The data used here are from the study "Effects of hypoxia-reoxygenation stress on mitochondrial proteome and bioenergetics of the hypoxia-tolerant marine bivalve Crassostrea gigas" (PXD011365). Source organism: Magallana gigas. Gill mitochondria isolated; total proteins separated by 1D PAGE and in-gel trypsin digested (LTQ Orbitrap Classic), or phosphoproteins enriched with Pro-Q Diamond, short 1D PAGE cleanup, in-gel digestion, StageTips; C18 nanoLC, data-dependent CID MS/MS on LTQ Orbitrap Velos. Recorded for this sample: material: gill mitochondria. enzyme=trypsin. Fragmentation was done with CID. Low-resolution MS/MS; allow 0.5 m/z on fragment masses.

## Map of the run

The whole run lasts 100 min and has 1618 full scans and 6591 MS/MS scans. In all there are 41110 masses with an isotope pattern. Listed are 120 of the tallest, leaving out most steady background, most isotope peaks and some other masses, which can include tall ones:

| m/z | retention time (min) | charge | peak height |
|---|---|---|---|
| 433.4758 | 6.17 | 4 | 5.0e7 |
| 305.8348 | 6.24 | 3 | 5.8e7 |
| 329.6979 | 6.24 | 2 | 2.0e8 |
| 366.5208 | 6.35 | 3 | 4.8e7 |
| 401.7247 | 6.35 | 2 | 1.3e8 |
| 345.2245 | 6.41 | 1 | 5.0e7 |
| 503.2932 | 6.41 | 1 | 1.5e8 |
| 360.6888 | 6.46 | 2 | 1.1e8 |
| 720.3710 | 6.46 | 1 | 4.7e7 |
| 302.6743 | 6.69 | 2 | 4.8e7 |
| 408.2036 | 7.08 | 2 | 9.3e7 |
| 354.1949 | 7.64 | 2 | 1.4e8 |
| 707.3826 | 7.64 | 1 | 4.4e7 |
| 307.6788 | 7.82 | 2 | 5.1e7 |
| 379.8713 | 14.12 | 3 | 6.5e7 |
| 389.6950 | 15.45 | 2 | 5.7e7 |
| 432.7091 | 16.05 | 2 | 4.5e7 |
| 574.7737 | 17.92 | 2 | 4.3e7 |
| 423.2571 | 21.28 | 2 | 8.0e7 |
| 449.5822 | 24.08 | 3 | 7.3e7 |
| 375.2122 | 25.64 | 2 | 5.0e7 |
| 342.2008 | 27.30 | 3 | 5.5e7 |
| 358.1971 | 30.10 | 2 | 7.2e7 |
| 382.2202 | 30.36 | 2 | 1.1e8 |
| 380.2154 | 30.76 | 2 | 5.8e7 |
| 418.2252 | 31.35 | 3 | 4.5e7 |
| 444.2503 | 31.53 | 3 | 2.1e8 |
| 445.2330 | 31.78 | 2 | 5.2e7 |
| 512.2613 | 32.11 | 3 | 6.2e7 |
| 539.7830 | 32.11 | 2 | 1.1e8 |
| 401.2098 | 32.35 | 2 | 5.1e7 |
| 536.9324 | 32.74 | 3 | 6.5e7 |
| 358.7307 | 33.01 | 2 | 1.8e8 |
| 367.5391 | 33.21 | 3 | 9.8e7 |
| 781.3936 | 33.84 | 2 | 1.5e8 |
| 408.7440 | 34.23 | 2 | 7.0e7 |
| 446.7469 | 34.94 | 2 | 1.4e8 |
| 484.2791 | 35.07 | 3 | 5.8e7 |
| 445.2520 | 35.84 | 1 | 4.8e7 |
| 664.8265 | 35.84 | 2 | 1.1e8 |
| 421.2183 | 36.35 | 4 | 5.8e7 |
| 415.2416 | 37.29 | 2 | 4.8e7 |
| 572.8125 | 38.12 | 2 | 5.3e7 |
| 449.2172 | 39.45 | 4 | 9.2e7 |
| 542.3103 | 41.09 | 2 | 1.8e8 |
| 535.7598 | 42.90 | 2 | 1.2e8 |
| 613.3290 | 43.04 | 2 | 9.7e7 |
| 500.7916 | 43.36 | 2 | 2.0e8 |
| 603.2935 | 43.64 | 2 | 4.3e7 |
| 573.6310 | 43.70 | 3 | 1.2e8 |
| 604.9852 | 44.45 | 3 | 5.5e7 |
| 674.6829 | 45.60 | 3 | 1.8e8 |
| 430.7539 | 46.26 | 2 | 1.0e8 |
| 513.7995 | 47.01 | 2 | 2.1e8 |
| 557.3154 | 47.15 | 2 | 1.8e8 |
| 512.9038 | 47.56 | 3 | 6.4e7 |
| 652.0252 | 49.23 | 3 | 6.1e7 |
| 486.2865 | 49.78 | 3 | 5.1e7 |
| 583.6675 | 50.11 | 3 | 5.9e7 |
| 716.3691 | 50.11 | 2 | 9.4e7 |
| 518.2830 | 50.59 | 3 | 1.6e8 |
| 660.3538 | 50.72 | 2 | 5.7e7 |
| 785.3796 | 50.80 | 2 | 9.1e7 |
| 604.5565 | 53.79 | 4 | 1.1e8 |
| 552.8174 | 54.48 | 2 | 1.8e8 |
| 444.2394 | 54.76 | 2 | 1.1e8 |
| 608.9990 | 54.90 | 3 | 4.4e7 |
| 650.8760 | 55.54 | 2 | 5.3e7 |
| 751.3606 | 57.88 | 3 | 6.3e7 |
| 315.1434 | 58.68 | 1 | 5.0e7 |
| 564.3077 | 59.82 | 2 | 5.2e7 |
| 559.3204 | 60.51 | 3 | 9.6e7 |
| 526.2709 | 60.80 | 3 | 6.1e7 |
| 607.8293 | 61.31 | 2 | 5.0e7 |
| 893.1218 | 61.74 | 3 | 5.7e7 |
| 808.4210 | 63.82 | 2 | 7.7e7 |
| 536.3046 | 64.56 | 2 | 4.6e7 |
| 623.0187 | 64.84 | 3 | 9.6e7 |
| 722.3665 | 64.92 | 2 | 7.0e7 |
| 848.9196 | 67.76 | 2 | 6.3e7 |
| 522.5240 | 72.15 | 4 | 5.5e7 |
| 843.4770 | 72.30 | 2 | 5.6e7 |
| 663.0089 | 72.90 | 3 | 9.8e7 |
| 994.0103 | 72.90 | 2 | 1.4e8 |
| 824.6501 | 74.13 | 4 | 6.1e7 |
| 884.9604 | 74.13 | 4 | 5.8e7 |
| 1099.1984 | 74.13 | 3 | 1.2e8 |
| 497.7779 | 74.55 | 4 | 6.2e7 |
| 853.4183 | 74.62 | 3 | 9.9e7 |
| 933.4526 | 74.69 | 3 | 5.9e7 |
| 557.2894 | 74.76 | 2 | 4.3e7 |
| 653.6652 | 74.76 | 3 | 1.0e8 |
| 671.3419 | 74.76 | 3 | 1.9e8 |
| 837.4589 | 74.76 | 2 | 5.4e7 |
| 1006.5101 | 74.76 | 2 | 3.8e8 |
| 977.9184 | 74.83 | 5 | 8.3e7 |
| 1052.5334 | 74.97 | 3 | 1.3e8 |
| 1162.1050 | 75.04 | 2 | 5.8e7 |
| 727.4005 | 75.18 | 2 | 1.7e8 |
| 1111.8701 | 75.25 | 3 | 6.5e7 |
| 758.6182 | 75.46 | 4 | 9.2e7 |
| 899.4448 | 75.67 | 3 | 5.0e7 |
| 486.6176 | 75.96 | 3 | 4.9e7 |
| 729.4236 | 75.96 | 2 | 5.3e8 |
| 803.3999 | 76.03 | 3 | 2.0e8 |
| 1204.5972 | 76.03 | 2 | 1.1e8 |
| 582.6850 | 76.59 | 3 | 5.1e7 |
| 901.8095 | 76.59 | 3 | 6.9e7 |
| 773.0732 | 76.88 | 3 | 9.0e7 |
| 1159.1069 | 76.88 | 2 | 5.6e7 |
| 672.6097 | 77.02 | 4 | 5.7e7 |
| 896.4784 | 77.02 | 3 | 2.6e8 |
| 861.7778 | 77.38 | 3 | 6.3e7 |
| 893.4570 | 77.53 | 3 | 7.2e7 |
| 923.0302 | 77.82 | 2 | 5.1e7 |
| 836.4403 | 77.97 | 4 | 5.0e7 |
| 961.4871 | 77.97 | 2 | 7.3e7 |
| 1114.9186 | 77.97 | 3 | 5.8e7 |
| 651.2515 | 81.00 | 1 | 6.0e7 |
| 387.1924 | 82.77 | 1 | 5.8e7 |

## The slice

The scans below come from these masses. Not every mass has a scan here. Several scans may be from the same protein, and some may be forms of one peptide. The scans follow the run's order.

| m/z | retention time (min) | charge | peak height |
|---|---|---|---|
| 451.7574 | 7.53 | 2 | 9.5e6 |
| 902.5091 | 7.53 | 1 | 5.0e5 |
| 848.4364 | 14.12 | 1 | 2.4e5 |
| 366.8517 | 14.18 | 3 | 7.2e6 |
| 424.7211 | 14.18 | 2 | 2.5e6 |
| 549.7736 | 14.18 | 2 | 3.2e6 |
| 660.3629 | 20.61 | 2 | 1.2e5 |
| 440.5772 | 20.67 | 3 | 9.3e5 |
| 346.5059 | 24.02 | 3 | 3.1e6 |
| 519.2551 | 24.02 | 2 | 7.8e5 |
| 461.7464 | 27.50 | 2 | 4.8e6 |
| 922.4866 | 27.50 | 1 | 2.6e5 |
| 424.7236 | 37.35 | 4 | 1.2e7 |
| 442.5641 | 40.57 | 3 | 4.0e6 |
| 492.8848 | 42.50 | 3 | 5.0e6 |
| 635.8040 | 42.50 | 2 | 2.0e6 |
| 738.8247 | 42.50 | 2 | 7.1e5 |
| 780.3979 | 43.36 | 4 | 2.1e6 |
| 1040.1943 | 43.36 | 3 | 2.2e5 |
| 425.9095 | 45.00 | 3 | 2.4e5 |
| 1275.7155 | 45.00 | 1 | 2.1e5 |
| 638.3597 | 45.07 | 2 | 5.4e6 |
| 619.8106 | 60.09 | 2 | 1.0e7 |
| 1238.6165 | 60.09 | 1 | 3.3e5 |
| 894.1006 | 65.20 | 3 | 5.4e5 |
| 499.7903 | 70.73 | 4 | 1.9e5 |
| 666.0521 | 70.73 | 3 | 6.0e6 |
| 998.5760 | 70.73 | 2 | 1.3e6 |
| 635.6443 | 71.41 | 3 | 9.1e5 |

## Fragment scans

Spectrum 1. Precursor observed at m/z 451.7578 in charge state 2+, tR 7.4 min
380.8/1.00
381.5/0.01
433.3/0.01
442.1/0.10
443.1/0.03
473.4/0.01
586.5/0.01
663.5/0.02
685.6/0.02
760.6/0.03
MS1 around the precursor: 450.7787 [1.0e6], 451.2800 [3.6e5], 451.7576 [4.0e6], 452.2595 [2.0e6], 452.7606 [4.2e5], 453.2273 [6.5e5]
Potential peptides:
- AAPPPQPPK	probable, 90%
From: Acetyltransferase component of pyruvate dehydrogenase complex (A0A8W8MV80, Magallana gigas)
Fragment matches:
380.8/1.00 "y7++"
381.5/0.01 "unassigned"
433.3/0.01 "unassigned"
442.1/0.10 "unassigned"
443.1/0.03 "unassigned"
473.4/0.01 "unassigned"
586.5/0.01 "unassigned"
663.5/0.02 "unassigned"
685.6/0.02 "unassigned"
760.6/0.03 "y7"

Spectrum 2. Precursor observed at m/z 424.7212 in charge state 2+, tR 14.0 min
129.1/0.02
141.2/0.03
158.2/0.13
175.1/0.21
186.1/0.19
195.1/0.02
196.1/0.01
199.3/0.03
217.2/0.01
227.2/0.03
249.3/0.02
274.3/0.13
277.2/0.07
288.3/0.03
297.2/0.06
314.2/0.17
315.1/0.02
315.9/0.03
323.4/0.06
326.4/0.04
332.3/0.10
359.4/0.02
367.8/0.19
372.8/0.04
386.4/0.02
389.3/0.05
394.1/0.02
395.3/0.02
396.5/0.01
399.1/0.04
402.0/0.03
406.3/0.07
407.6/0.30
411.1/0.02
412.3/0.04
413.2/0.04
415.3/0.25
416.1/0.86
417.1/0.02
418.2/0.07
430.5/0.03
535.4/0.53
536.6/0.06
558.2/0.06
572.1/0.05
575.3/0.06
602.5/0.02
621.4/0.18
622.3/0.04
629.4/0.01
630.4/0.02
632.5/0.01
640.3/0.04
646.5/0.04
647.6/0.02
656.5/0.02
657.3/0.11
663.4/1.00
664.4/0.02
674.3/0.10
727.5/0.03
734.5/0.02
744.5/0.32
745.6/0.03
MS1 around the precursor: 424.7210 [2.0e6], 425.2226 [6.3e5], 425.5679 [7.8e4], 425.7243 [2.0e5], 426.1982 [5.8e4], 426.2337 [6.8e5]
Potential peptides:
- NAQNFVR	confident, 99%
From: Glycosyl transferase CAP10 domain-containing protein (A0A8W8JUZ7, Magallana gigas)
Fragment matches:
129.1/0.02 "unassigned"
141.2/0.03 "unassigned"
158.2/0.13 "a2 or y1-NH3"
175.1/0.21 "y1"
186.1/0.19 "b2"
195.1/0.02 "unassigned"
196.1/0.01 "unassigned"
199.3/0.03 "unassigned"
217.2/0.01 "unassigned"
227.2/0.03 "unassigned"
249.3/0.02 "unassigned"
274.3/0.13 "y2"
277.2/0.07 "unassigned"
288.3/0.03 "unassigned"
297.2/0.06 "b3-NH3"
314.2/0.17 "b3"
315.1/0.02 "unassigned"
315.9/0.03 "unassigned"
323.4/0.06 "unassigned"
326.4/0.04 "unassigned"
332.3/0.10 "y5++"
359.4/0.02 "unassigned"
367.8/0.19 "y6++"
372.8/0.04 "unassigned"
386.4/0.02 "unassigned"
389.3/0.05 "unassigned"
394.1/0.02 "unassigned"
395.3/0.02 "unassigned"
396.5/0.01 "unassigned"
399.1/0.04 "unassigned"
402.0/0.03 "unassigned"
406.3/0.07 "unassigned"
407.6/0.30 "unassigned"
411.1/0.02 "unassigned"
412.3/0.04 "unassigned"
413.2/0.04 "unassigned"
415.3/0.25 "unassigned"
416.1/0.86 "parent-H2O++"
417.1/0.02 "unassigned"
418.2/0.07 "unassigned"
430.5/0.03 "unassigned"
535.4/0.53 "y4"
536.6/0.06 "unassigned"
558.2/0.06 "unassigned"
572.1/0.05 "unassigned"
575.3/0.06 "b5"
602.5/0.02 "unassigned"
621.4/0.18 "unassigned"
622.3/0.04 "unassigned"
629.4/0.01 "unassigned"
630.4/0.02 "unassigned"
632.5/0.01 "unassigned"
640.3/0.04 "unassigned"
646.5/0.04 "unassigned"
647.6/0.02 "unassigned"
656.5/0.02 "unassigned"
657.3/0.11 "b6-NH3"
663.4/1.00 "y5"
664.4/0.02 "y5 isotope"
674.3/0.10 "b6"
727.5/0.03 "unassigned"
734.5/0.02 "y6"
744.5/0.32 "unassigned"
745.6/0.03 "unassigned"

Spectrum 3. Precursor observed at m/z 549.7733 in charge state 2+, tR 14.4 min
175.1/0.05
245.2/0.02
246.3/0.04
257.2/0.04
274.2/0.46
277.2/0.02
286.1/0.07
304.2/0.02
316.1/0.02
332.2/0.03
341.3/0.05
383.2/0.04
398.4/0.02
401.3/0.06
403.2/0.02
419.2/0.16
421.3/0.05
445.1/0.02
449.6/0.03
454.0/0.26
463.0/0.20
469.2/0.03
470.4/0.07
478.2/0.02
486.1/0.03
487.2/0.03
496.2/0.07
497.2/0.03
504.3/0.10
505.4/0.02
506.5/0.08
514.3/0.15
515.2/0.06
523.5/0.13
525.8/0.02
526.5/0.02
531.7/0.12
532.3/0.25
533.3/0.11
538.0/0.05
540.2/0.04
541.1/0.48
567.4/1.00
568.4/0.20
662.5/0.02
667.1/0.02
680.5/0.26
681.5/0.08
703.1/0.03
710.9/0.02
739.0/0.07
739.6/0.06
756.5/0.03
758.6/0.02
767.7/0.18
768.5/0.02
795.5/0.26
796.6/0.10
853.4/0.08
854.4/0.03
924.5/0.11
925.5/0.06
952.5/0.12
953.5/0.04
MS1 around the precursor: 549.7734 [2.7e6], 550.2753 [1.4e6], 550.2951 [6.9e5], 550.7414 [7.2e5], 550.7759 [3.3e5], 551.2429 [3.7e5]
Potential peptides:
- SSEDLPSHVK	confident, 99%
From: Acetyltransferase component of pyruvate dehydrogenase complex (A0A8W8MV80, Magallana gigas)
Fragment matches:
175.1/0.05 "b2"
245.2/0.02 "unassigned"
246.3/0.04 "y2"
257.2/0.04 "unassigned"
274.2/0.46 "unassigned"
277.2/0.02 "unassigned"
286.1/0.07 "b3-H2O"
304.2/0.02 "b3"
316.1/0.02 "unassigned"
332.2/0.03 "unassigned"
341.3/0.05 "unassigned"
383.2/0.04 "y3"
398.4/0.02 "unassigned"
401.3/0.06 "b4-H2O"
403.2/0.02 "unassigned"
419.2/0.16 "b4"
421.3/0.05 "unassigned"
445.1/0.02 "unassigned"
449.6/0.03 "unassigned"
454.0/0.26 "unassigned"
463.0/0.20 "y8++"
469.2/0.03 "unassigned"
470.4/0.07 "y4"
478.2/0.02 "unassigned"
486.1/0.03 "unassigned"
487.2/0.03 "unassigned"
496.2/0.07 "unassigned"
497.2/0.03 "unassigned"
504.3/0.10 "a5"
505.4/0.02 "unassigned"
506.5/0.08 "y9++"
514.3/0.15 "b5-H2O"
515.2/0.06 "b5-H2O isotope"
523.5/0.13 "unassigned"
525.8/0.02 "unassigned"
526.5/0.02 "unassigned"
531.7/0.12 "unassigned"
532.3/0.25 "b5"
533.3/0.11 "b5 isotope"
538.0/0.05 "unassigned"
540.2/0.04 "unassigned"
541.1/0.48 "parent-H2O++"
567.4/1.00 "y5"
568.4/0.20 "y5 isotope"
662.5/0.02 "y6-H2O"
667.1/0.02 "unassigned"
680.5/0.26 "y6"
681.5/0.08 "y6 isotope"
703.1/0.03 "unassigned"
710.9/0.02 "unassigned"
739.0/0.07 "unassigned"
739.6/0.06 "unassigned"
756.5/0.03 "unassigned"
758.6/0.02 "unassigned"
767.7/0.18 "unassigned"
768.5/0.02 "unassigned"
795.5/0.26 "y7"
796.6/0.10 "y7 isotope"
853.4/0.08 "b8"
854.4/0.03 "b8 isotope"
924.5/0.11 "y8"
925.5/0.06 "y8 isotope"
952.5/0.12 "b9"
953.5/0.04 "b9 isotope"

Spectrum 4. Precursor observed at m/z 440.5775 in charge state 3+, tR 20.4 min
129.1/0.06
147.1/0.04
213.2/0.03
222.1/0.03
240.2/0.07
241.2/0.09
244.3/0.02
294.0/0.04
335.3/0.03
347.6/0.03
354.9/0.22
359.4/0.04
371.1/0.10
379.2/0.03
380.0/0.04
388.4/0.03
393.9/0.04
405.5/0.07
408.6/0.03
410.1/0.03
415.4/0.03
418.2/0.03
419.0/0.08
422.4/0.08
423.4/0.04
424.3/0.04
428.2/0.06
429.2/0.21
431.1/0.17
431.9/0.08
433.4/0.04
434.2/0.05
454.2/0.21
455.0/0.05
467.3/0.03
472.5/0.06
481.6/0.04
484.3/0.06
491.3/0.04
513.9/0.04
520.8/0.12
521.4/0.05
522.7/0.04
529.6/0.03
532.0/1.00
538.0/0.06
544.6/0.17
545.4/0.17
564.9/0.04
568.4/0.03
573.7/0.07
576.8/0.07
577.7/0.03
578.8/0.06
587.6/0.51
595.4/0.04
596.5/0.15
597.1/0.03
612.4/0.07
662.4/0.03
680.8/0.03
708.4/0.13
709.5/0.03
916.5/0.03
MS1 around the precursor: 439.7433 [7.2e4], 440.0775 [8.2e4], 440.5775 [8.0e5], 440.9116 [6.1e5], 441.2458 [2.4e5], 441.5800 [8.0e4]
Potential peptides:
- KEPEKYGELVK	confident, 99%
From: Glycosyl transferase CAP10 domain-containing protein (A0A8W8JUZ7, Magallana gigas)
Fragment matches:
129.1/0.06 "y1-H2O"
147.1/0.04 "y1"
213.2/0.03 "unassigned"
222.1/0.03 "unassigned"
240.2/0.07 "b2-H2O"
241.2/0.09 "b2-NH3"
244.3/0.02 "unassigned"
294.0/0.04 "unassigned"
335.3/0.03 "unassigned"
347.6/0.03 "unassigned"
354.9/0.22 "y6++"
359.4/0.04 "y3"
371.1/0.10 "unassigned"
379.2/0.03 "unassigned"
380.0/0.04 "unassigned"
388.4/0.03 "unassigned"
393.9/0.04 "unassigned"
405.5/0.07 "unassigned"
408.6/0.03 "unassigned"
410.1/0.03 "unassigned"
415.4/0.03 "unassigned"
418.2/0.03 "unassigned"
419.0/0.08 "y7++"
422.4/0.08 "unassigned"
423.4/0.04 "unassigned"
424.3/0.04 "unassigned"
428.2/0.06 "unassigned"
429.2/0.21 "unassigned"
431.1/0.17 "unassigned"
431.9/0.08 "unassigned"
433.4/0.04 "unassigned"
434.2/0.05 "unassigned"
454.2/0.21 "unassigned"
455.0/0.05 "unassigned"
467.3/0.03 "b4-NH3"
472.5/0.06 "unassigned"
481.6/0.04 "unassigned"
484.3/0.06 "b4"
491.3/0.04 "unassigned"
513.9/0.04 "unassigned"
520.8/0.12 "unassigned"
521.4/0.05 "unassigned"
522.7/0.04 "unassigned"
529.6/0.03 "unassigned"
532.0/1.00 "y9++"
538.0/0.06 "unassigned"
544.6/0.17 "unassigned"
545.4/0.17 "unassigned"
564.9/0.04 "unassigned"
568.4/0.03 "unassigned"
573.7/0.07 "unassigned"
576.8/0.07 "unassigned"
577.7/0.03 "unassigned"
578.8/0.06 "unassigned"
587.6/0.51 "b10++"
595.4/0.04 "unassigned"
596.5/0.15 "y10++"
597.1/0.03 "unassigned"
612.4/0.07 "b5"
662.4/0.03 "unassigned"
680.8/0.03 "unassigned"
708.4/0.13 "y6"
709.5/0.03 "y6 isotope"
916.5/0.03 "unassigned"

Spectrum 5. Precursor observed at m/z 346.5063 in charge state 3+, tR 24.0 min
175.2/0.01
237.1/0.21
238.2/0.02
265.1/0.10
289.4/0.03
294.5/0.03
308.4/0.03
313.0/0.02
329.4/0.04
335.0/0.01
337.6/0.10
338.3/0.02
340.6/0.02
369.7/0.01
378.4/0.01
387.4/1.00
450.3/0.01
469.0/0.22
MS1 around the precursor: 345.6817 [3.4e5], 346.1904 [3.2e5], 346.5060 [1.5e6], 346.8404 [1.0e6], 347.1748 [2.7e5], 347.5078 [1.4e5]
Potential peptides:
- TYGEHVGFK	confident, 99%
From: Glycosyl transferase CAP10 domain-containing protein (A0A8W8JUZ7, Magallana gigas)
Fragment matches:
175.2/0.01 "unassigned"
237.1/0.21 "a2"
238.2/0.02 "unassigned"
265.1/0.10 "b2"
289.4/0.03 "unassigned"
294.5/0.03 "unassigned"
308.4/0.03 "unassigned"
313.0/0.02 "unassigned"
329.4/0.04 "unassigned"
335.0/0.01 "unassigned"
337.6/0.10 "unassigned"
338.3/0.02 "unassigned"
340.6/0.02 "unassigned"
369.7/0.01 "unassigned"
378.4/0.01 "unassigned"
387.4/1.00 "y7++"
450.3/0.01 "unassigned"
469.0/0.22 "y8++"

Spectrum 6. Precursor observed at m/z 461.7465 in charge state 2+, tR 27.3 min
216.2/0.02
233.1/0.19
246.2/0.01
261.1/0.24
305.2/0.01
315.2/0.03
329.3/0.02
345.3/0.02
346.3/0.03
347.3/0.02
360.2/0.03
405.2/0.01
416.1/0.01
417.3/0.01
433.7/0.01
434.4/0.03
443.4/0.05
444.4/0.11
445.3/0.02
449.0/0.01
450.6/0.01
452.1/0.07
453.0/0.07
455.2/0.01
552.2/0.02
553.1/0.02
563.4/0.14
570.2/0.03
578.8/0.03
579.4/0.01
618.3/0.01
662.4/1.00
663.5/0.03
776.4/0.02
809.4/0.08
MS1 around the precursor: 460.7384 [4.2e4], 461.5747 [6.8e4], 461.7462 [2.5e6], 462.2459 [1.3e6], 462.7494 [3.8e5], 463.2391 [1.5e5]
Potential peptides:
- IFVEEGTK	confident, 99%
From: Acetyltransferase component of pyruvate dehydrogenase complex (A0A8W8MV80, Magallana gigas)
Fragment matches:
216.2/0.02 "unassigned"
233.1/0.19 "a2"
246.2/0.01 "unassigned"
261.1/0.24 "b2"
305.2/0.01 "y3"
315.2/0.03 "unassigned"
329.3/0.02 "unassigned"
345.3/0.02 "unassigned"
346.3/0.03 "unassigned"
347.3/0.02 "unassigned"
360.2/0.03 "b3"
405.2/0.01 "unassigned"
416.1/0.01 "unassigned"
417.3/0.01 "unassigned"
433.7/0.01 "unassigned"
434.4/0.03 "unassigned"
443.4/0.05 "unassigned"
444.4/0.11 "unassigned"
445.3/0.02 "unassigned"
449.0/0.01 "unassigned"
450.6/0.01 "unassigned"
452.1/0.07 "unassigned"
453.0/0.07 "unassigned"
455.2/0.01 "unassigned"
552.2/0.02 "unassigned"
553.1/0.02 "unassigned"
563.4/0.14 "y5"
570.2/0.03 "unassigned"
578.8/0.03 "unassigned"
579.4/0.01 "unassigned"
618.3/0.01 "b5"
662.4/1.00 "y6"
663.5/0.03 "y6 isotope"
776.4/0.02 "b7"
809.4/0.08 "y7"

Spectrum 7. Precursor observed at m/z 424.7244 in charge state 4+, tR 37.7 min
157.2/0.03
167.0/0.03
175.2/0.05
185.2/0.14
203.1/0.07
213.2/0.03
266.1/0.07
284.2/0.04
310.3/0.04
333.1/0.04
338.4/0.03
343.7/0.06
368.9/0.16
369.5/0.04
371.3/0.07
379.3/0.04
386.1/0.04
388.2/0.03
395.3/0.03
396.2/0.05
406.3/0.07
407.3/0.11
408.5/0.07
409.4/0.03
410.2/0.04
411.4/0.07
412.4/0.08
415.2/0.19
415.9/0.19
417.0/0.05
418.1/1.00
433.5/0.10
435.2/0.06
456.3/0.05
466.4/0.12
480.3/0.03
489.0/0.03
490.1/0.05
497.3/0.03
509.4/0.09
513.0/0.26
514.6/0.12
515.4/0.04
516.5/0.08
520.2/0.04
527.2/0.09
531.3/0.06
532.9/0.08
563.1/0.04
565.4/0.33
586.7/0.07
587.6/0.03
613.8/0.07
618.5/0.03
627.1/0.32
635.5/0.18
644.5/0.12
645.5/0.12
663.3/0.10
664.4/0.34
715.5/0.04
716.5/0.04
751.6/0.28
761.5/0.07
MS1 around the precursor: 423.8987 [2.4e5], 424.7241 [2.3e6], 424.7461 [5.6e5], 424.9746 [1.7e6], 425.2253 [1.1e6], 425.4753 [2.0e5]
Potential peptides: no peptide assigned

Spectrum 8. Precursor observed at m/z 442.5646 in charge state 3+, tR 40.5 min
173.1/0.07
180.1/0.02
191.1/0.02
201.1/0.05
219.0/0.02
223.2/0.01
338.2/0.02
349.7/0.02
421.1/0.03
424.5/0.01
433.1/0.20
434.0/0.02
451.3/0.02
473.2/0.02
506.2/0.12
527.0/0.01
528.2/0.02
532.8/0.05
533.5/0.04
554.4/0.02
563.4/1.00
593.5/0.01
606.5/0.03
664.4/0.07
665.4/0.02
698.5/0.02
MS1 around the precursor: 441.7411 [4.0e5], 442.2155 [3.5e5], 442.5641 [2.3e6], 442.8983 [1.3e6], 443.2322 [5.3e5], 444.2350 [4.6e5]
Potential peptides:
- SIDDNAATHLIR	possible, 60%
From: [Pyruvate dehydrogenase [acetyl-transferring]]-phosphatase 1, mitochondrial (CGI_10010416, K1R5T0, Magallana gigas), if the peptide is right
Fragment matches:
173.1/0.07 "a2"
180.1/0.02 "unassigned"
191.1/0.02 "unassigned"
201.1/0.05 "b2"
219.0/0.02 "unassigned"
223.2/0.01 "unassigned"
338.2/0.02 "unassigned"
349.7/0.02 "unassigned"
421.1/0.03 "unassigned"
424.5/0.01 "unassigned"
433.1/0.20 "unassigned"
434.0/0.02 "unassigned"
451.3/0.02 "unassigned"
473.2/0.02 "unassigned"
506.2/0.12 "y9++"
527.0/0.01 "unassigned"
528.2/0.02 "unassigned"
532.8/0.05 "unassigned"
533.5/0.04 "unassigned"
554.4/0.02 "unassigned"
563.4/1.00 "y10++"
593.5/0.01 "unassigned"
606.5/0.03 "unassigned"
664.4/0.07 "unassigned"
665.4/0.02 "unassigned"
698.5/0.02 "unassigned"

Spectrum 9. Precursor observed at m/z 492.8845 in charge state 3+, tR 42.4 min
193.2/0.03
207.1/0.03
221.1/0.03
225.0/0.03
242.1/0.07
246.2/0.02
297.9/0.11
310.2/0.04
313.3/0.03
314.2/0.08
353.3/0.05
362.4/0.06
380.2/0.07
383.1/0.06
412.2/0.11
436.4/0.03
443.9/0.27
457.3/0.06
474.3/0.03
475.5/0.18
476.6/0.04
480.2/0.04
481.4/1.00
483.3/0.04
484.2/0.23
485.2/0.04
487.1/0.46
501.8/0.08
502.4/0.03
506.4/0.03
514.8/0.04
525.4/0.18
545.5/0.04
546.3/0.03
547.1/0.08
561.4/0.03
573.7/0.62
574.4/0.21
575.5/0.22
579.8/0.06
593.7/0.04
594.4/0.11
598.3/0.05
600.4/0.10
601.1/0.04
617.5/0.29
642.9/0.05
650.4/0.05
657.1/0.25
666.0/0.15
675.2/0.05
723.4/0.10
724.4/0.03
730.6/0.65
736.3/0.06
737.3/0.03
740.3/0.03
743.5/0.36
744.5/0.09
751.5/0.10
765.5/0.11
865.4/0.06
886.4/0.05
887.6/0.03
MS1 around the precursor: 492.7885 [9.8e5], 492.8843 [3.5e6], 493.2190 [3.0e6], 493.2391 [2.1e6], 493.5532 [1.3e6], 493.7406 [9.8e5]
Potential peptides:
- QDSPYYEHFYK	confident, 99%
From: Glycosyl transferase CAP10 domain-containing protein (A0A8W8JUZ7, Magallana gigas)
Fragment matches:
193.2/0.03 "unassigned"
207.1/0.03 "unassigned"
221.1/0.03 "unassigned"
225.0/0.03 "unassigned"
242.1/0.07 "unassigned"
246.2/0.02 "unassigned"
297.9/0.11 "y4++"
310.2/0.04 "y2"
313.3/0.03 "unassigned"
314.2/0.08 "unassigned"
353.3/0.05 "unassigned"
362.4/0.06 "y5++"
380.2/0.07 "unassigned"
383.1/0.06 "unassigned"
412.2/0.11 "y9+++"
436.4/0.03 "unassigned"
443.9/0.27 "y6++"
457.3/0.06 "y3"
474.3/0.03 "unassigned"
475.5/0.18 "unassigned"
476.6/0.04 "unassigned"
480.2/0.04 "unassigned"
481.4/1.00 "unassigned"
483.3/0.04 "unassigned"
484.2/0.23 "unassigned"
485.2/0.04 "unassigned"
487.1/0.46 "parent-H2O+++"
501.8/0.08 "unassigned"
502.4/0.03 "unassigned"
506.4/0.03 "unassigned"
514.8/0.04 "unassigned"
525.4/0.18 "y7++"
545.5/0.04 "unassigned"
546.3/0.03 "unassigned"
547.1/0.08 "unassigned"
561.4/0.03 "unassigned"
573.7/0.62 "y8++"
574.4/0.21 "unassigned"
575.5/0.22 "b9-H2O++"
579.8/0.06 "unassigned"
593.7/0.04 "unassigned"
594.4/0.11 "y4"
598.3/0.05 "unassigned"
600.4/0.10 "unassigned"
601.1/0.04 "unassigned"
617.5/0.29 "y9++"
642.9/0.05 "unassigned"
650.4/0.05 "unassigned"
657.1/0.25 "b10-H2O++"
666.0/0.15 "b10++ or y10-H2O++"
675.2/0.05 "unassigned"
723.4/0.10 "y5"
724.4/0.03 "y5 isotope"
730.6/0.65 "unassigned"
736.3/0.06 "unassigned"
737.3/0.03 "unassigned"
740.3/0.03 "unassigned"
743.5/0.36 "unassigned"
744.5/0.09 "unassigned"
751.5/0.10 "unassigned"
765.5/0.11 "unassigned"
865.4/0.06 "unassigned"
886.4/0.05 "y6"
887.6/0.03 "y6 isotope"

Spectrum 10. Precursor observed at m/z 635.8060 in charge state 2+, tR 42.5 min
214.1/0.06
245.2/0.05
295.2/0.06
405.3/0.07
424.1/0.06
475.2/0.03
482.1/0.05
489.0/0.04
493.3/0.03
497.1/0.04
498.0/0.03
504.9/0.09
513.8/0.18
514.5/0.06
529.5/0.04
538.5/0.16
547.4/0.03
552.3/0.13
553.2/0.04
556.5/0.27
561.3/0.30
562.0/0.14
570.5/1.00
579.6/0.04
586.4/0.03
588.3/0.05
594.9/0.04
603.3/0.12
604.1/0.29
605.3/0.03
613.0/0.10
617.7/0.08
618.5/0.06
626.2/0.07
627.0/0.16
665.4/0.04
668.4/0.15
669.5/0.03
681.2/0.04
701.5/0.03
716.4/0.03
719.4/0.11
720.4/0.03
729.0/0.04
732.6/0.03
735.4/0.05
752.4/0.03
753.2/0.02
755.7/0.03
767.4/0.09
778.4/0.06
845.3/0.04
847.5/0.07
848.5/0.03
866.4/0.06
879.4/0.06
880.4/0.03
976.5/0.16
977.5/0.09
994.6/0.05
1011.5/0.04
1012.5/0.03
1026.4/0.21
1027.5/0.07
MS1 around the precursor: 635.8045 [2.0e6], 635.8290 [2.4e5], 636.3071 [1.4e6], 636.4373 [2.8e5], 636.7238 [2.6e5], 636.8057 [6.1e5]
Potential peptides:
- FM[+15.9949]EKPETM[+15.9949]LL	confident, 99%
From: Acetyltransferase component of pyruvate dehydrogenase complex (A0A8W8MV80, Magallana gigas)
Fragment matches:
214.1/0.06 "unassigned"
245.2/0.05 "y2"
295.2/0.06 "b2"
405.3/0.07 "unassigned"
424.1/0.06 "b3"
475.2/0.03 "y4-H2O"
482.1/0.05 "unassigned"
489.0/0.04 "unassigned"
493.3/0.03 "y4"
497.1/0.04 "unassigned"
498.0/0.03 "unassigned"
504.9/0.09 "unassigned"
513.8/0.18 "b8++"
514.5/0.06 "unassigned"
529.5/0.04 "unassigned"
538.5/0.16 "unassigned"
547.4/0.03 "unassigned"
552.3/0.13 "b4"
553.2/0.04 "b4 isotope"
556.5/0.27 "unassigned"
561.3/0.30 "unassigned"
562.0/0.14 "unassigned"
570.5/1.00 "b9++"
579.6/0.04 "unassigned"
586.4/0.03 "unassigned"
588.3/0.05 "unassigned"
594.9/0.04 "unassigned"
603.3/0.12 "unassigned"
604.1/0.29 "unassigned"
605.3/0.03 "unassigned"
613.0/0.10 "unassigned"
617.7/0.08 "unassigned"
618.5/0.06 "unassigned"
626.2/0.07 "unassigned"
627.0/0.16 "parent-H2O++"
665.4/0.04 "unassigned"
668.4/0.15 "unassigned"
669.5/0.03 "unassigned"
681.2/0.04 "unassigned"
701.5/0.03 "y6-H2O"
716.4/0.03 "unassigned"
719.4/0.11 "y6"
720.4/0.03 "y6 isotope"
729.0/0.04 "unassigned"
732.6/0.03 "unassigned"
735.4/0.05 "unassigned"
752.4/0.03 "unassigned"
753.2/0.02 "unassigned"
755.7/0.03 "unassigned"
767.4/0.09 "unassigned"
778.4/0.06 "b6"
845.3/0.04 "unassigned"
847.5/0.07 "y7"
848.5/0.03 "y7 isotope"
866.4/0.06 "unassigned"
879.4/0.06 "b7"
880.4/0.03 "b7 isotope"
976.5/0.16 "y8"
977.5/0.09 "y8 isotope"
994.6/0.05 "unassigned"
1011.5/0.04 "unassigned"
1012.5/0.03 "unassigned"
1026.4/0.21 "b8"
1027.5/0.07 "b8 isotope"

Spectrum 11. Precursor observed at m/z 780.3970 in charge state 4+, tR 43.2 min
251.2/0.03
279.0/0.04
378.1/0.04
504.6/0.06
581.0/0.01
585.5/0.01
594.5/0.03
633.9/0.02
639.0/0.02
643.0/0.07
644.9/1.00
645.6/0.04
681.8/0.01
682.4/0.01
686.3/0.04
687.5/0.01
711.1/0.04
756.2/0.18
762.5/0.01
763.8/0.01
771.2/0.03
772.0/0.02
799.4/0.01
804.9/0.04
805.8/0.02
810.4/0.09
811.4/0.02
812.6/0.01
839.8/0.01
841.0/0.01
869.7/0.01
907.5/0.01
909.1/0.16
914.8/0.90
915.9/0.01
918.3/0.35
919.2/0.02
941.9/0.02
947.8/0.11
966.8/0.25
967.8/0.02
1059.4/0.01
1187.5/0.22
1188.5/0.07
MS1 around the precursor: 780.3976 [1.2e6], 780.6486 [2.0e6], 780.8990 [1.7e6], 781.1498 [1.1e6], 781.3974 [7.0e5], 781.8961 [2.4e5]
Potential peptides:
- DYVPKPEDDQPPGGLPEASKPAPTPPPPPK	probable, 90%
From: Acetyltransferase component of pyruvate dehydrogenase complex (A0A8W8MV80, Magallana gigas)
Fragment matches:
251.2/0.03 "a2"
279.0/0.04 "b2"
378.1/0.04 "b3"
504.6/0.06 "y15+++"
581.0/0.01 "unassigned"
585.5/0.01 "unassigned"
594.5/0.03 "b10++"
633.9/0.02 "unassigned"
639.0/0.02 "unassigned"
643.0/0.07 "unassigned"
644.9/1.00 "y20+++"
645.6/0.04 "unassigned"
681.8/0.01 "unassigned"
682.4/0.01 "unassigned"
686.3/0.04 "unassigned"
687.5/0.01 "unassigned"
711.1/0.04 "unassigned"
756.2/0.18 "y15++"
762.5/0.01 "unassigned"
763.8/0.01 "unassigned"
771.2/0.03 "unassigned"
772.0/0.02 "unassigned"
799.4/0.01 "unassigned"
804.9/0.04 "b15++"
805.8/0.02 "unassigned"
810.4/0.09 "unassigned"
811.4/0.02 "unassigned"
812.6/0.01 "unassigned"
839.8/0.01 "unassigned"
841.0/0.01 "unassigned"
869.7/0.01 "unassigned"
907.5/0.01 "unassigned"
909.1/0.16 "b17-H2O++ or y19-H2O++"
914.8/0.90 "y27+++"
915.9/0.01 "unassigned"
918.3/0.35 "y19++ or b17++"
919.2/0.02 "unassigned"
941.9/0.02 "unassigned"
947.8/0.11 "y28+++"
966.8/0.25 "y20++"
967.8/0.02 "unassigned"
1059.4/0.01 "unassigned"
1187.5/0.22 "b10"
1188.5/0.07 "b10 isotope"

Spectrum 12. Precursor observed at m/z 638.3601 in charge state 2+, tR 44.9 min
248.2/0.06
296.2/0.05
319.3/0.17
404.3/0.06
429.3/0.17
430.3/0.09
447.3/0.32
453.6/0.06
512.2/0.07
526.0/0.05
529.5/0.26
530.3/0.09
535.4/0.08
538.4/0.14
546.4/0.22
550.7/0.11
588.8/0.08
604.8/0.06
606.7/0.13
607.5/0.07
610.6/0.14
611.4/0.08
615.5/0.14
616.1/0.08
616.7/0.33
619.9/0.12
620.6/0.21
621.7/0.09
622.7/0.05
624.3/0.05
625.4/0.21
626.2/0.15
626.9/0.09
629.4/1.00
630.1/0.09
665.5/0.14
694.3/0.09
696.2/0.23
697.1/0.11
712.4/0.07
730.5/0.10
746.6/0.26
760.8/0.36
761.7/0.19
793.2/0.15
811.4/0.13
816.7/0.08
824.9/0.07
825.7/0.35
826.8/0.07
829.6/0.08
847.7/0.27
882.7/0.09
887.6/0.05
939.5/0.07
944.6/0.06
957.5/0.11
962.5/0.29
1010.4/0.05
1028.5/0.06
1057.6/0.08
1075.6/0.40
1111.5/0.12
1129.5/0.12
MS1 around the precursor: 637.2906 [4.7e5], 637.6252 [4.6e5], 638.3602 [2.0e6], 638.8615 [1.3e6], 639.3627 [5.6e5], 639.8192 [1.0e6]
Potential peptides:
- VTLDTLSVQATK	confident, 99%
From: Glycosyl transferase CAP10 domain-containing protein (A0A8W8JUZ7, Magallana gigas)
Fragment matches:
248.2/0.06 "y2"
296.2/0.05 "b3-H2O"
319.3/0.17 "y3"
404.3/0.06 "unassigned"
429.3/0.17 "b4"
430.3/0.09 "unassigned"
447.3/0.32 "y4"
453.6/0.06 "unassigned"
512.2/0.07 "unassigned"
526.0/0.05 "unassigned"
529.5/0.26 "y5-NH3 or y10-H2O++"
530.3/0.09 "b5"
535.4/0.08 "unassigned"
538.4/0.14 "y10++"
546.4/0.22 "y5"
550.7/0.11 "unassigned"
588.8/0.08 "y11++"
604.8/0.06 "unassigned"
606.7/0.13 "unassigned"
607.5/0.07 "unassigned"
610.6/0.14 "unassigned"
611.4/0.08 "unassigned"
615.5/0.14 "a6 or y6-H2O"
616.1/0.08 "unassigned"
616.7/0.33 "unassigned"
619.9/0.12 "unassigned"
620.6/0.21 "unassigned"
621.7/0.09 "unassigned"
622.7/0.05 "unassigned"
624.3/0.05 "unassigned"
625.4/0.21 "b6-H2O"
626.2/0.15 "unassigned"
626.9/0.09 "unassigned"
629.4/1.00 "parent-H2O++"
630.1/0.09 "unassigned"
665.5/0.14 "unassigned"
694.3/0.09 "unassigned"
696.2/0.23 "unassigned"
697.1/0.11 "unassigned"
712.4/0.07 "b7-H2O"
730.5/0.10 "b7"
746.6/0.26 "y7"
760.8/0.36 "unassigned"
761.7/0.19 "unassigned"
793.2/0.15 "unassigned"
811.4/0.13 "unassigned"
816.7/0.08 "unassigned"
824.9/0.07 "unassigned"
825.7/0.35 "unassigned"
826.8/0.07 "unassigned"
829.6/0.08 "unassigned"
847.7/0.27 "y8"
882.7/0.09 "unassigned"
887.6/0.05 "unassigned"
939.5/0.07 "b9-H2O"
944.6/0.06 "y9-H2O"
957.5/0.11 "b9"
962.5/0.29 "y9"
1010.4/0.05 "unassigned"
1028.5/0.06 "b10"
1057.6/0.08 "unassigned"
1075.6/0.40 "y10"
1111.5/0.12 "unassigned"
1129.5/0.12 "unassigned"

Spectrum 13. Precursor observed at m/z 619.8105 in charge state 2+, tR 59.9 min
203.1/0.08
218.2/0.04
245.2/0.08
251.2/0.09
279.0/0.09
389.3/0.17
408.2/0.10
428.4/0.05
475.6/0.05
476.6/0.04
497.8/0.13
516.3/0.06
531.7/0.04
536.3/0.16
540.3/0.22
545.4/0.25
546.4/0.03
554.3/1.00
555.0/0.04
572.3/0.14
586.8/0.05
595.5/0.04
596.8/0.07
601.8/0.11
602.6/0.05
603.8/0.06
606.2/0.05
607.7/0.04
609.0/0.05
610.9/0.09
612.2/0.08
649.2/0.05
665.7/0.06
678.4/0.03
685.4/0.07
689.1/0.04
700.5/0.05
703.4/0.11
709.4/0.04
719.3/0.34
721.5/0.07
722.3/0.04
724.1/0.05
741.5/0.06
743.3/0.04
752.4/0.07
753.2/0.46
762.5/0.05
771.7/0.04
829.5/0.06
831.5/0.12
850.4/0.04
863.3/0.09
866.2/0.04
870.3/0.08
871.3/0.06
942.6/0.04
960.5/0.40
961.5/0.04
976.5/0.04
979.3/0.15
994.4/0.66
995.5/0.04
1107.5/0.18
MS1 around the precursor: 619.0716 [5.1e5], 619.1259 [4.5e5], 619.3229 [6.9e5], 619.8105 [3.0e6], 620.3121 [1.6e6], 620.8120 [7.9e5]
Compared with scan 10, the neutral mass is about 31.99 Da lighter. Recurring here: that scan's y2. Moved by the same mass, divided by the ion's charge: scan 10's b8 to 994.4, b8++ to 497.8, b9++ to 554.3.
Potential peptides:
- FMEKPETMLL	confident, 99%
From: Acetyltransferase component of pyruvate dehydrogenase complex (A0A8W8MV80, Magallana gigas)
Fragment matches:
203.1/0.08 "unassigned"
218.2/0.04 "unassigned"
245.2/0.08 "y2"
251.2/0.09 "a2"
279.0/0.09 "b2"
389.3/0.17 "unassigned"
408.2/0.10 "b3"
428.4/0.05 "unassigned"
475.6/0.05 "unassigned"
476.6/0.04 "unassigned"
497.8/0.13 "b8++"
516.3/0.06 "unassigned"
531.7/0.04 "unassigned"
536.3/0.16 "b4"
540.3/0.22 "unassigned"
545.4/0.25 "b9-H2O++"
546.4/0.03 "unassigned"
554.3/1.00 "b9++"
555.0/0.04 "unassigned"
572.3/0.14 "unassigned"
586.8/0.05 "unassigned"
595.5/0.04 "unassigned"
596.8/0.07 "unassigned"
601.8/0.11 "unassigned"
602.6/0.05 "unassigned"
603.8/0.06 "unassigned"
606.2/0.05 "unassigned"
607.7/0.04 "unassigned"
609.0/0.05 "unassigned"
610.9/0.09 "parent-H2O++"
612.2/0.08 "unassigned"
649.2/0.05 "unassigned"
665.7/0.06 "unassigned"
678.4/0.03 "unassigned"
685.4/0.07 "y6-H2O"
689.1/0.04 "unassigned"
700.5/0.05 "unassigned"
703.4/0.11 "y6"
709.4/0.04 "unassigned"
719.3/0.34 "unassigned"
721.5/0.07 "unassigned"
722.3/0.04 "unassigned"
724.1/0.05 "unassigned"
741.5/0.06 "unassigned"
743.3/0.04 "unassigned"
752.4/0.07 "unassigned"
753.2/0.46 "unassigned"
762.5/0.05 "b6"
771.7/0.04 "unassigned"
829.5/0.06 "unassigned"
831.5/0.12 "y7"
850.4/0.04 "unassigned"
863.3/0.09 "b7"
866.2/0.04 "unassigned"
870.3/0.08 "unassigned"
871.3/0.06 "unassigned"
942.6/0.04 "unassigned"
960.5/0.40 "y8"
961.5/0.04 "y8 isotope"
976.5/0.04 "b8-H2O"
979.3/0.15 "unassigned"
994.4/0.66 "b8"
995.5/0.04 "b8 isotope"
1107.5/0.18 "b9"

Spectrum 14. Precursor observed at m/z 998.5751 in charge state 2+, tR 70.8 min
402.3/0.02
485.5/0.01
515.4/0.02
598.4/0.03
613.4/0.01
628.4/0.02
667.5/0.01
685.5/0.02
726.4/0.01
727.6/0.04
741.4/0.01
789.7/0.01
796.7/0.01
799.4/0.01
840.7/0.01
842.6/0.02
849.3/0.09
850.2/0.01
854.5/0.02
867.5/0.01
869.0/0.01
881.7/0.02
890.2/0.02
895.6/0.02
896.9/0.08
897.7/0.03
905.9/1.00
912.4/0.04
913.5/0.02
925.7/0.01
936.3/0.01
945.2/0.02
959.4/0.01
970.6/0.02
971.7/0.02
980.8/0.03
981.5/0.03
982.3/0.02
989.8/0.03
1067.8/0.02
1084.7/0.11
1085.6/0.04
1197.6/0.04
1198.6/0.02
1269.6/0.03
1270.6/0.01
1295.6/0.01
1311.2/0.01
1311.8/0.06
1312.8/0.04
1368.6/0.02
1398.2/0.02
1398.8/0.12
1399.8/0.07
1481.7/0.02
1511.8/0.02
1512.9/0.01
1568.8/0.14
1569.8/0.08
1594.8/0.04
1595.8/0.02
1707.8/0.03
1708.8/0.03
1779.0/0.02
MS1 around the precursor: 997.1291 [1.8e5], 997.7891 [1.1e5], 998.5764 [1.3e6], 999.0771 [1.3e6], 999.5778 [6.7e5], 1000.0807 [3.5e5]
Potential peptides:
- ADIKGLSNINQDVLLLAAK	confident, 99%
From: Acetyltransferase component of pyruvate dehydrogenase complex (A0A8W8MV80, Magallana gigas)
Fragment matches:
402.3/0.02 "y4"
485.5/0.01 "unassigned"
515.4/0.02 "unassigned"
598.4/0.03 "b6"
613.4/0.01 "unassigned"
628.4/0.02 "unassigned"
667.5/0.01 "unassigned"
685.5/0.02 "unassigned"
726.4/0.01 "unassigned"
727.6/0.04 "y7"
741.4/0.01 "unassigned"
789.7/0.01 "unassigned"
796.7/0.01 "unassigned"
799.4/0.01 "unassigned"
840.7/0.01 "unassigned"
842.6/0.02 "y8"
849.3/0.09 "y16++"
850.2/0.01 "unassigned"
854.5/0.02 "unassigned"
867.5/0.01 "unassigned"
869.0/0.01 "unassigned"
881.7/0.02 "unassigned"
890.2/0.02 "unassigned"
895.6/0.02 "unassigned"
896.9/0.08 "y17-H2O++ or y17-NH3++"
897.7/0.03 "unassigned"
905.9/1.00 "y17++"
912.4/0.04 "b9"
913.5/0.02 "b9 isotope"
925.7/0.01 "unassigned"
936.3/0.01 "unassigned"
945.2/0.02 "unassigned"
959.4/0.01 "unassigned"
970.6/0.02 "y9"
971.7/0.02 "y9 isotope"
980.8/0.03 "unassigned"
981.5/0.03 "unassigned"
982.3/0.02 "unassigned"
989.8/0.03 "parent-H2O++"
1067.8/0.02 "unassigned"
1084.7/0.11 "y10"
1085.6/0.04 "y10 isotope"
1197.6/0.04 "y11"
1198.6/0.02 "y11 isotope"
1269.6/0.03 "b12"
1270.6/0.01 "b12 isotope"
1295.6/0.01 "unassigned"
1311.2/0.01 "unassigned"
1311.8/0.06 "y12"
1312.8/0.04 "y12 isotope"
1368.6/0.02 "unassigned"
1398.2/0.02 "unassigned"
1398.8/0.12 "y13"
1399.8/0.07 "y13 isotope"
1481.7/0.02 "unassigned"
1511.8/0.02 "unassigned"
1512.9/0.01 "unassigned"
1568.8/0.14 "y15"
1569.8/0.08 "y15 isotope"
1594.8/0.04 "b15"
1595.8/0.02 "b15 isotope"
1707.8/0.03 "b16"
1708.8/0.03 "b16 isotope"
1779.0/0.02 "b17"

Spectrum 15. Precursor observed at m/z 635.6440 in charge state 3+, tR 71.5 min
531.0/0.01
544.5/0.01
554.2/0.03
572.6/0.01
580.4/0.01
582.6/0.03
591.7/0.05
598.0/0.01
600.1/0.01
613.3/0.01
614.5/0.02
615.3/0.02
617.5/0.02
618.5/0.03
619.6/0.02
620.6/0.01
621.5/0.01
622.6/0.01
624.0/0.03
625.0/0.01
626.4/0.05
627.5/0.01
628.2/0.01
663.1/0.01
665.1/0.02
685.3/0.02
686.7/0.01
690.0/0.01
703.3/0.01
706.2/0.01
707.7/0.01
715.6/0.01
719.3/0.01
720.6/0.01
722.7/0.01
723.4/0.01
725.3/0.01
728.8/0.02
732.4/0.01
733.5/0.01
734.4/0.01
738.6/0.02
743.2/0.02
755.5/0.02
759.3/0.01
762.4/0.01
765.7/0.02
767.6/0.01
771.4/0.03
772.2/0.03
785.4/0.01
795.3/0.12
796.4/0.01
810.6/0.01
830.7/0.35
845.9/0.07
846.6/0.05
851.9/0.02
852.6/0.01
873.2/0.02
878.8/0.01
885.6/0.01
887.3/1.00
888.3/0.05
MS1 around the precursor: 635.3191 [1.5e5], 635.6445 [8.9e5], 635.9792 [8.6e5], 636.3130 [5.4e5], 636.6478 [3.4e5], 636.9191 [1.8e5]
Potential peptides:
- TPVENKEDFMHFLAIN	probable, 95%
From: 2-hydroxyacyl-CoA lyase 2 (A0A8W8MXH2, Magallana gigas)
Fragment matches:
531.0/0.01 "unassigned"
544.5/0.01 "unassigned"
554.2/0.03 "unassigned"
572.6/0.01 "unassigned"
580.4/0.01 "unassigned"
582.6/0.03 "unassigned"
591.7/0.05 "unassigned"
598.0/0.01 "unassigned"
600.1/0.01 "unassigned"
613.3/0.01 "unassigned"
614.5/0.02 "unassigned"
615.3/0.02 "unassigned"
617.5/0.02 "unassigned"
618.5/0.03 "unassigned"
619.6/0.02 "unassigned"
620.6/0.01 "unassigned"
621.5/0.01 "unassigned"
622.6/0.01 "unassigned"
624.0/0.03 "unassigned"
625.0/0.01 "unassigned"
626.4/0.05 "unassigned"
627.5/0.01 "unassigned"
628.2/0.01 "unassigned"
663.1/0.01 "unassigned"
665.1/0.02 "unassigned"
685.3/0.02 "unassigned"
686.7/0.01 "unassigned"
690.0/0.01 "unassigned"
703.3/0.01 "unassigned"
706.2/0.01 "unassigned"
707.7/0.01 "unassigned"
715.6/0.01 "unassigned"
719.3/0.01 "unassigned"
720.6/0.01 "unassigned"
722.7/0.01 "unassigned"
723.4/0.01 "unassigned"
725.3/0.01 "unassigned"
728.8/0.02 "unassigned"
732.4/0.01 "unassigned"
733.5/0.01 "unassigned"
734.4/0.01 "unassigned"
738.6/0.02 "b12++"
743.2/0.02 "unassigned"
755.5/0.02 "unassigned"
759.3/0.01 "unassigned"
762.4/0.01 "unassigned"
765.7/0.02 "unassigned"
767.6/0.01 "unassigned"
771.4/0.03 "unassigned"
772.2/0.03 "unassigned"
785.4/0.01 "unassigned"
795.3/0.12 "b13++ or y13-H2O++"
796.4/0.01 "unassigned"
810.6/0.01 "unassigned"
830.7/0.35 "b14++"
845.9/0.07 "unassigned"
846.6/0.05 "unassigned"
851.9/0.02 "unassigned"
852.6/0.01 "unassigned"
873.2/0.02 "unassigned"
878.8/0.01 "unassigned"
885.6/0.01 "unassigned"
887.3/1.00 "b15++"
888.3/0.05 "unassigned"

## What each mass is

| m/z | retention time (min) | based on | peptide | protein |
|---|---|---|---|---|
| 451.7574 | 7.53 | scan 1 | AAPPPQPPK | Acetyltransferase component of pyruvate dehydrogenase complex (A0A8W8MV80) |
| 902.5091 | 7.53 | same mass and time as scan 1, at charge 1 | AAPPPQPPK | Acetyltransferase component of pyruvate dehydrogenase complex (A0A8W8MV80) |
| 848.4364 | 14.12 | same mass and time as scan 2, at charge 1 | NAQNFVR | Glycosyl transferase CAP10 domain-containing protein (A0A8W8JUZ7) |
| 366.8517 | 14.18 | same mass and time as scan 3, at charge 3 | SSEDLPSHVK | Acetyltransferase component of pyruvate dehydrogenase complex (A0A8W8MV80) |
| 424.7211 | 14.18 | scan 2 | NAQNFVR | Glycosyl transferase CAP10 domain-containing protein (A0A8W8JUZ7) |
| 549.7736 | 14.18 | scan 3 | SSEDLPSHVK | Acetyltransferase component of pyruvate dehydrogenase complex (A0A8W8MV80) |
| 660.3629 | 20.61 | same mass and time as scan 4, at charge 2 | KEPEKYGELVK | Glycosyl transferase CAP10 domain-containing protein (A0A8W8JUZ7) |
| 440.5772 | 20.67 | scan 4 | KEPEKYGELVK | Glycosyl transferase CAP10 domain-containing protein (A0A8W8JUZ7) |
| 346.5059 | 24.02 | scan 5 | TYGEHVGFK | Glycosyl transferase CAP10 domain-containing protein (A0A8W8JUZ7) |
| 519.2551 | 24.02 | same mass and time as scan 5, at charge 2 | TYGEHVGFK | Glycosyl transferase CAP10 domain-containing protein (A0A8W8JUZ7) |
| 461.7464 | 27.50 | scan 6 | IFVEEGTK | Acetyltransferase component of pyruvate dehydrogenase complex (A0A8W8MV80) |
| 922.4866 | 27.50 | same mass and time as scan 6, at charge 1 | IFVEEGTK | Acetyltransferase component of pyruvate dehydrogenase complex (A0A8W8MV80) |
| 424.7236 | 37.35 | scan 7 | unassigned | - |
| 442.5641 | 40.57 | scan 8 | SIDDNAATHLIR (uncertain) | [Pyruvate dehydrogenase [acetyl-transferring]]-phosphatase 1, mitochondrial (K1R5T0), if the peptide is right |
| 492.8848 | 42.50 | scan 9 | QDSPYYEHFYK | Glycosyl transferase CAP10 domain-containing protein (A0A8W8JUZ7) |
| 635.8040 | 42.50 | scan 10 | FM[+15.9949]EKPETM[+15.9949]LL | Acetyltransferase component of pyruvate dehydrogenase complex (A0A8W8MV80) |
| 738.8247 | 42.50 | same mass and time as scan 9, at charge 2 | QDSPYYEHFYK | Glycosyl transferase CAP10 domain-containing protein (A0A8W8JUZ7) |
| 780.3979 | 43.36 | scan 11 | DYVPKPEDDQPPGGLPEASKPAPTPPPPPK | Acetyltransferase component of pyruvate dehydrogenase complex (A0A8W8MV80) |
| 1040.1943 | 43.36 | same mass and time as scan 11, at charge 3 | DYVPKPEDDQPPGGLPEASKPAPTPPPPPK | Acetyltransferase component of pyruvate dehydrogenase complex (A0A8W8MV80) |
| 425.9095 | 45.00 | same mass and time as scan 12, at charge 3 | VTLDTLSVQATK | Glycosyl transferase CAP10 domain-containing protein (A0A8W8JUZ7) |
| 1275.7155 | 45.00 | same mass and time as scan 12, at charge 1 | VTLDTLSVQATK | Glycosyl transferase CAP10 domain-containing protein (A0A8W8JUZ7) |
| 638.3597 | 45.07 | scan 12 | VTLDTLSVQATK | Glycosyl transferase CAP10 domain-containing protein (A0A8W8JUZ7) |
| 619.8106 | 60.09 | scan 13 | FMEKPETMLL | Acetyltransferase component of pyruvate dehydrogenase complex (A0A8W8MV80) |
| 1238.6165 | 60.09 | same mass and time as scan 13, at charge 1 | FMEKPETMLL | Acetyltransferase component of pyruvate dehydrogenase complex (A0A8W8MV80) |
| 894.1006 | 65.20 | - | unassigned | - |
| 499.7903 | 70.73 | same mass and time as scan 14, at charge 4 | ADIKGLSNINQDVLLLAAK | Acetyltransferase component of pyruvate dehydrogenase complex (A0A8W8MV80) |
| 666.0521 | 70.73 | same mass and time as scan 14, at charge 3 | ADIKGLSNINQDVLLLAAK | Acetyltransferase component of pyruvate dehydrogenase complex (A0A8W8MV80) |
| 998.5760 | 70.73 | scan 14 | ADIKGLSNINQDVLLLAAK | Acetyltransferase component of pyruvate dehydrogenase complex (A0A8W8MV80) |
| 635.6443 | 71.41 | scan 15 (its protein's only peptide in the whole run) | TPVENKEDFMHFLAIN | 2-hydroxyacyl-CoA lyase 2 (A0A8W8MXH2) (rests on one peptide) |

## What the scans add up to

- Scans 1, 3, 6, 10, 11, 13 and 14: 6 peptides of Acetyltransferase component of pyruvate dehydrogenase complex (A0A8W8MV80, Magallana gigas). These scans cover residues 99-108, 163-170, 193-231, 423-441 and 533-542 of its 542 residues.
- Scans 2, 4, 5, 9 and 12: 5 peptides of Glycosyl transferase CAP10 domain-containing protein (A0A8W8JUZ7, Magallana gigas). These scans cover residues 213-221, 293-304, 351-361, 399-409 and 447-453 of its 514 residues.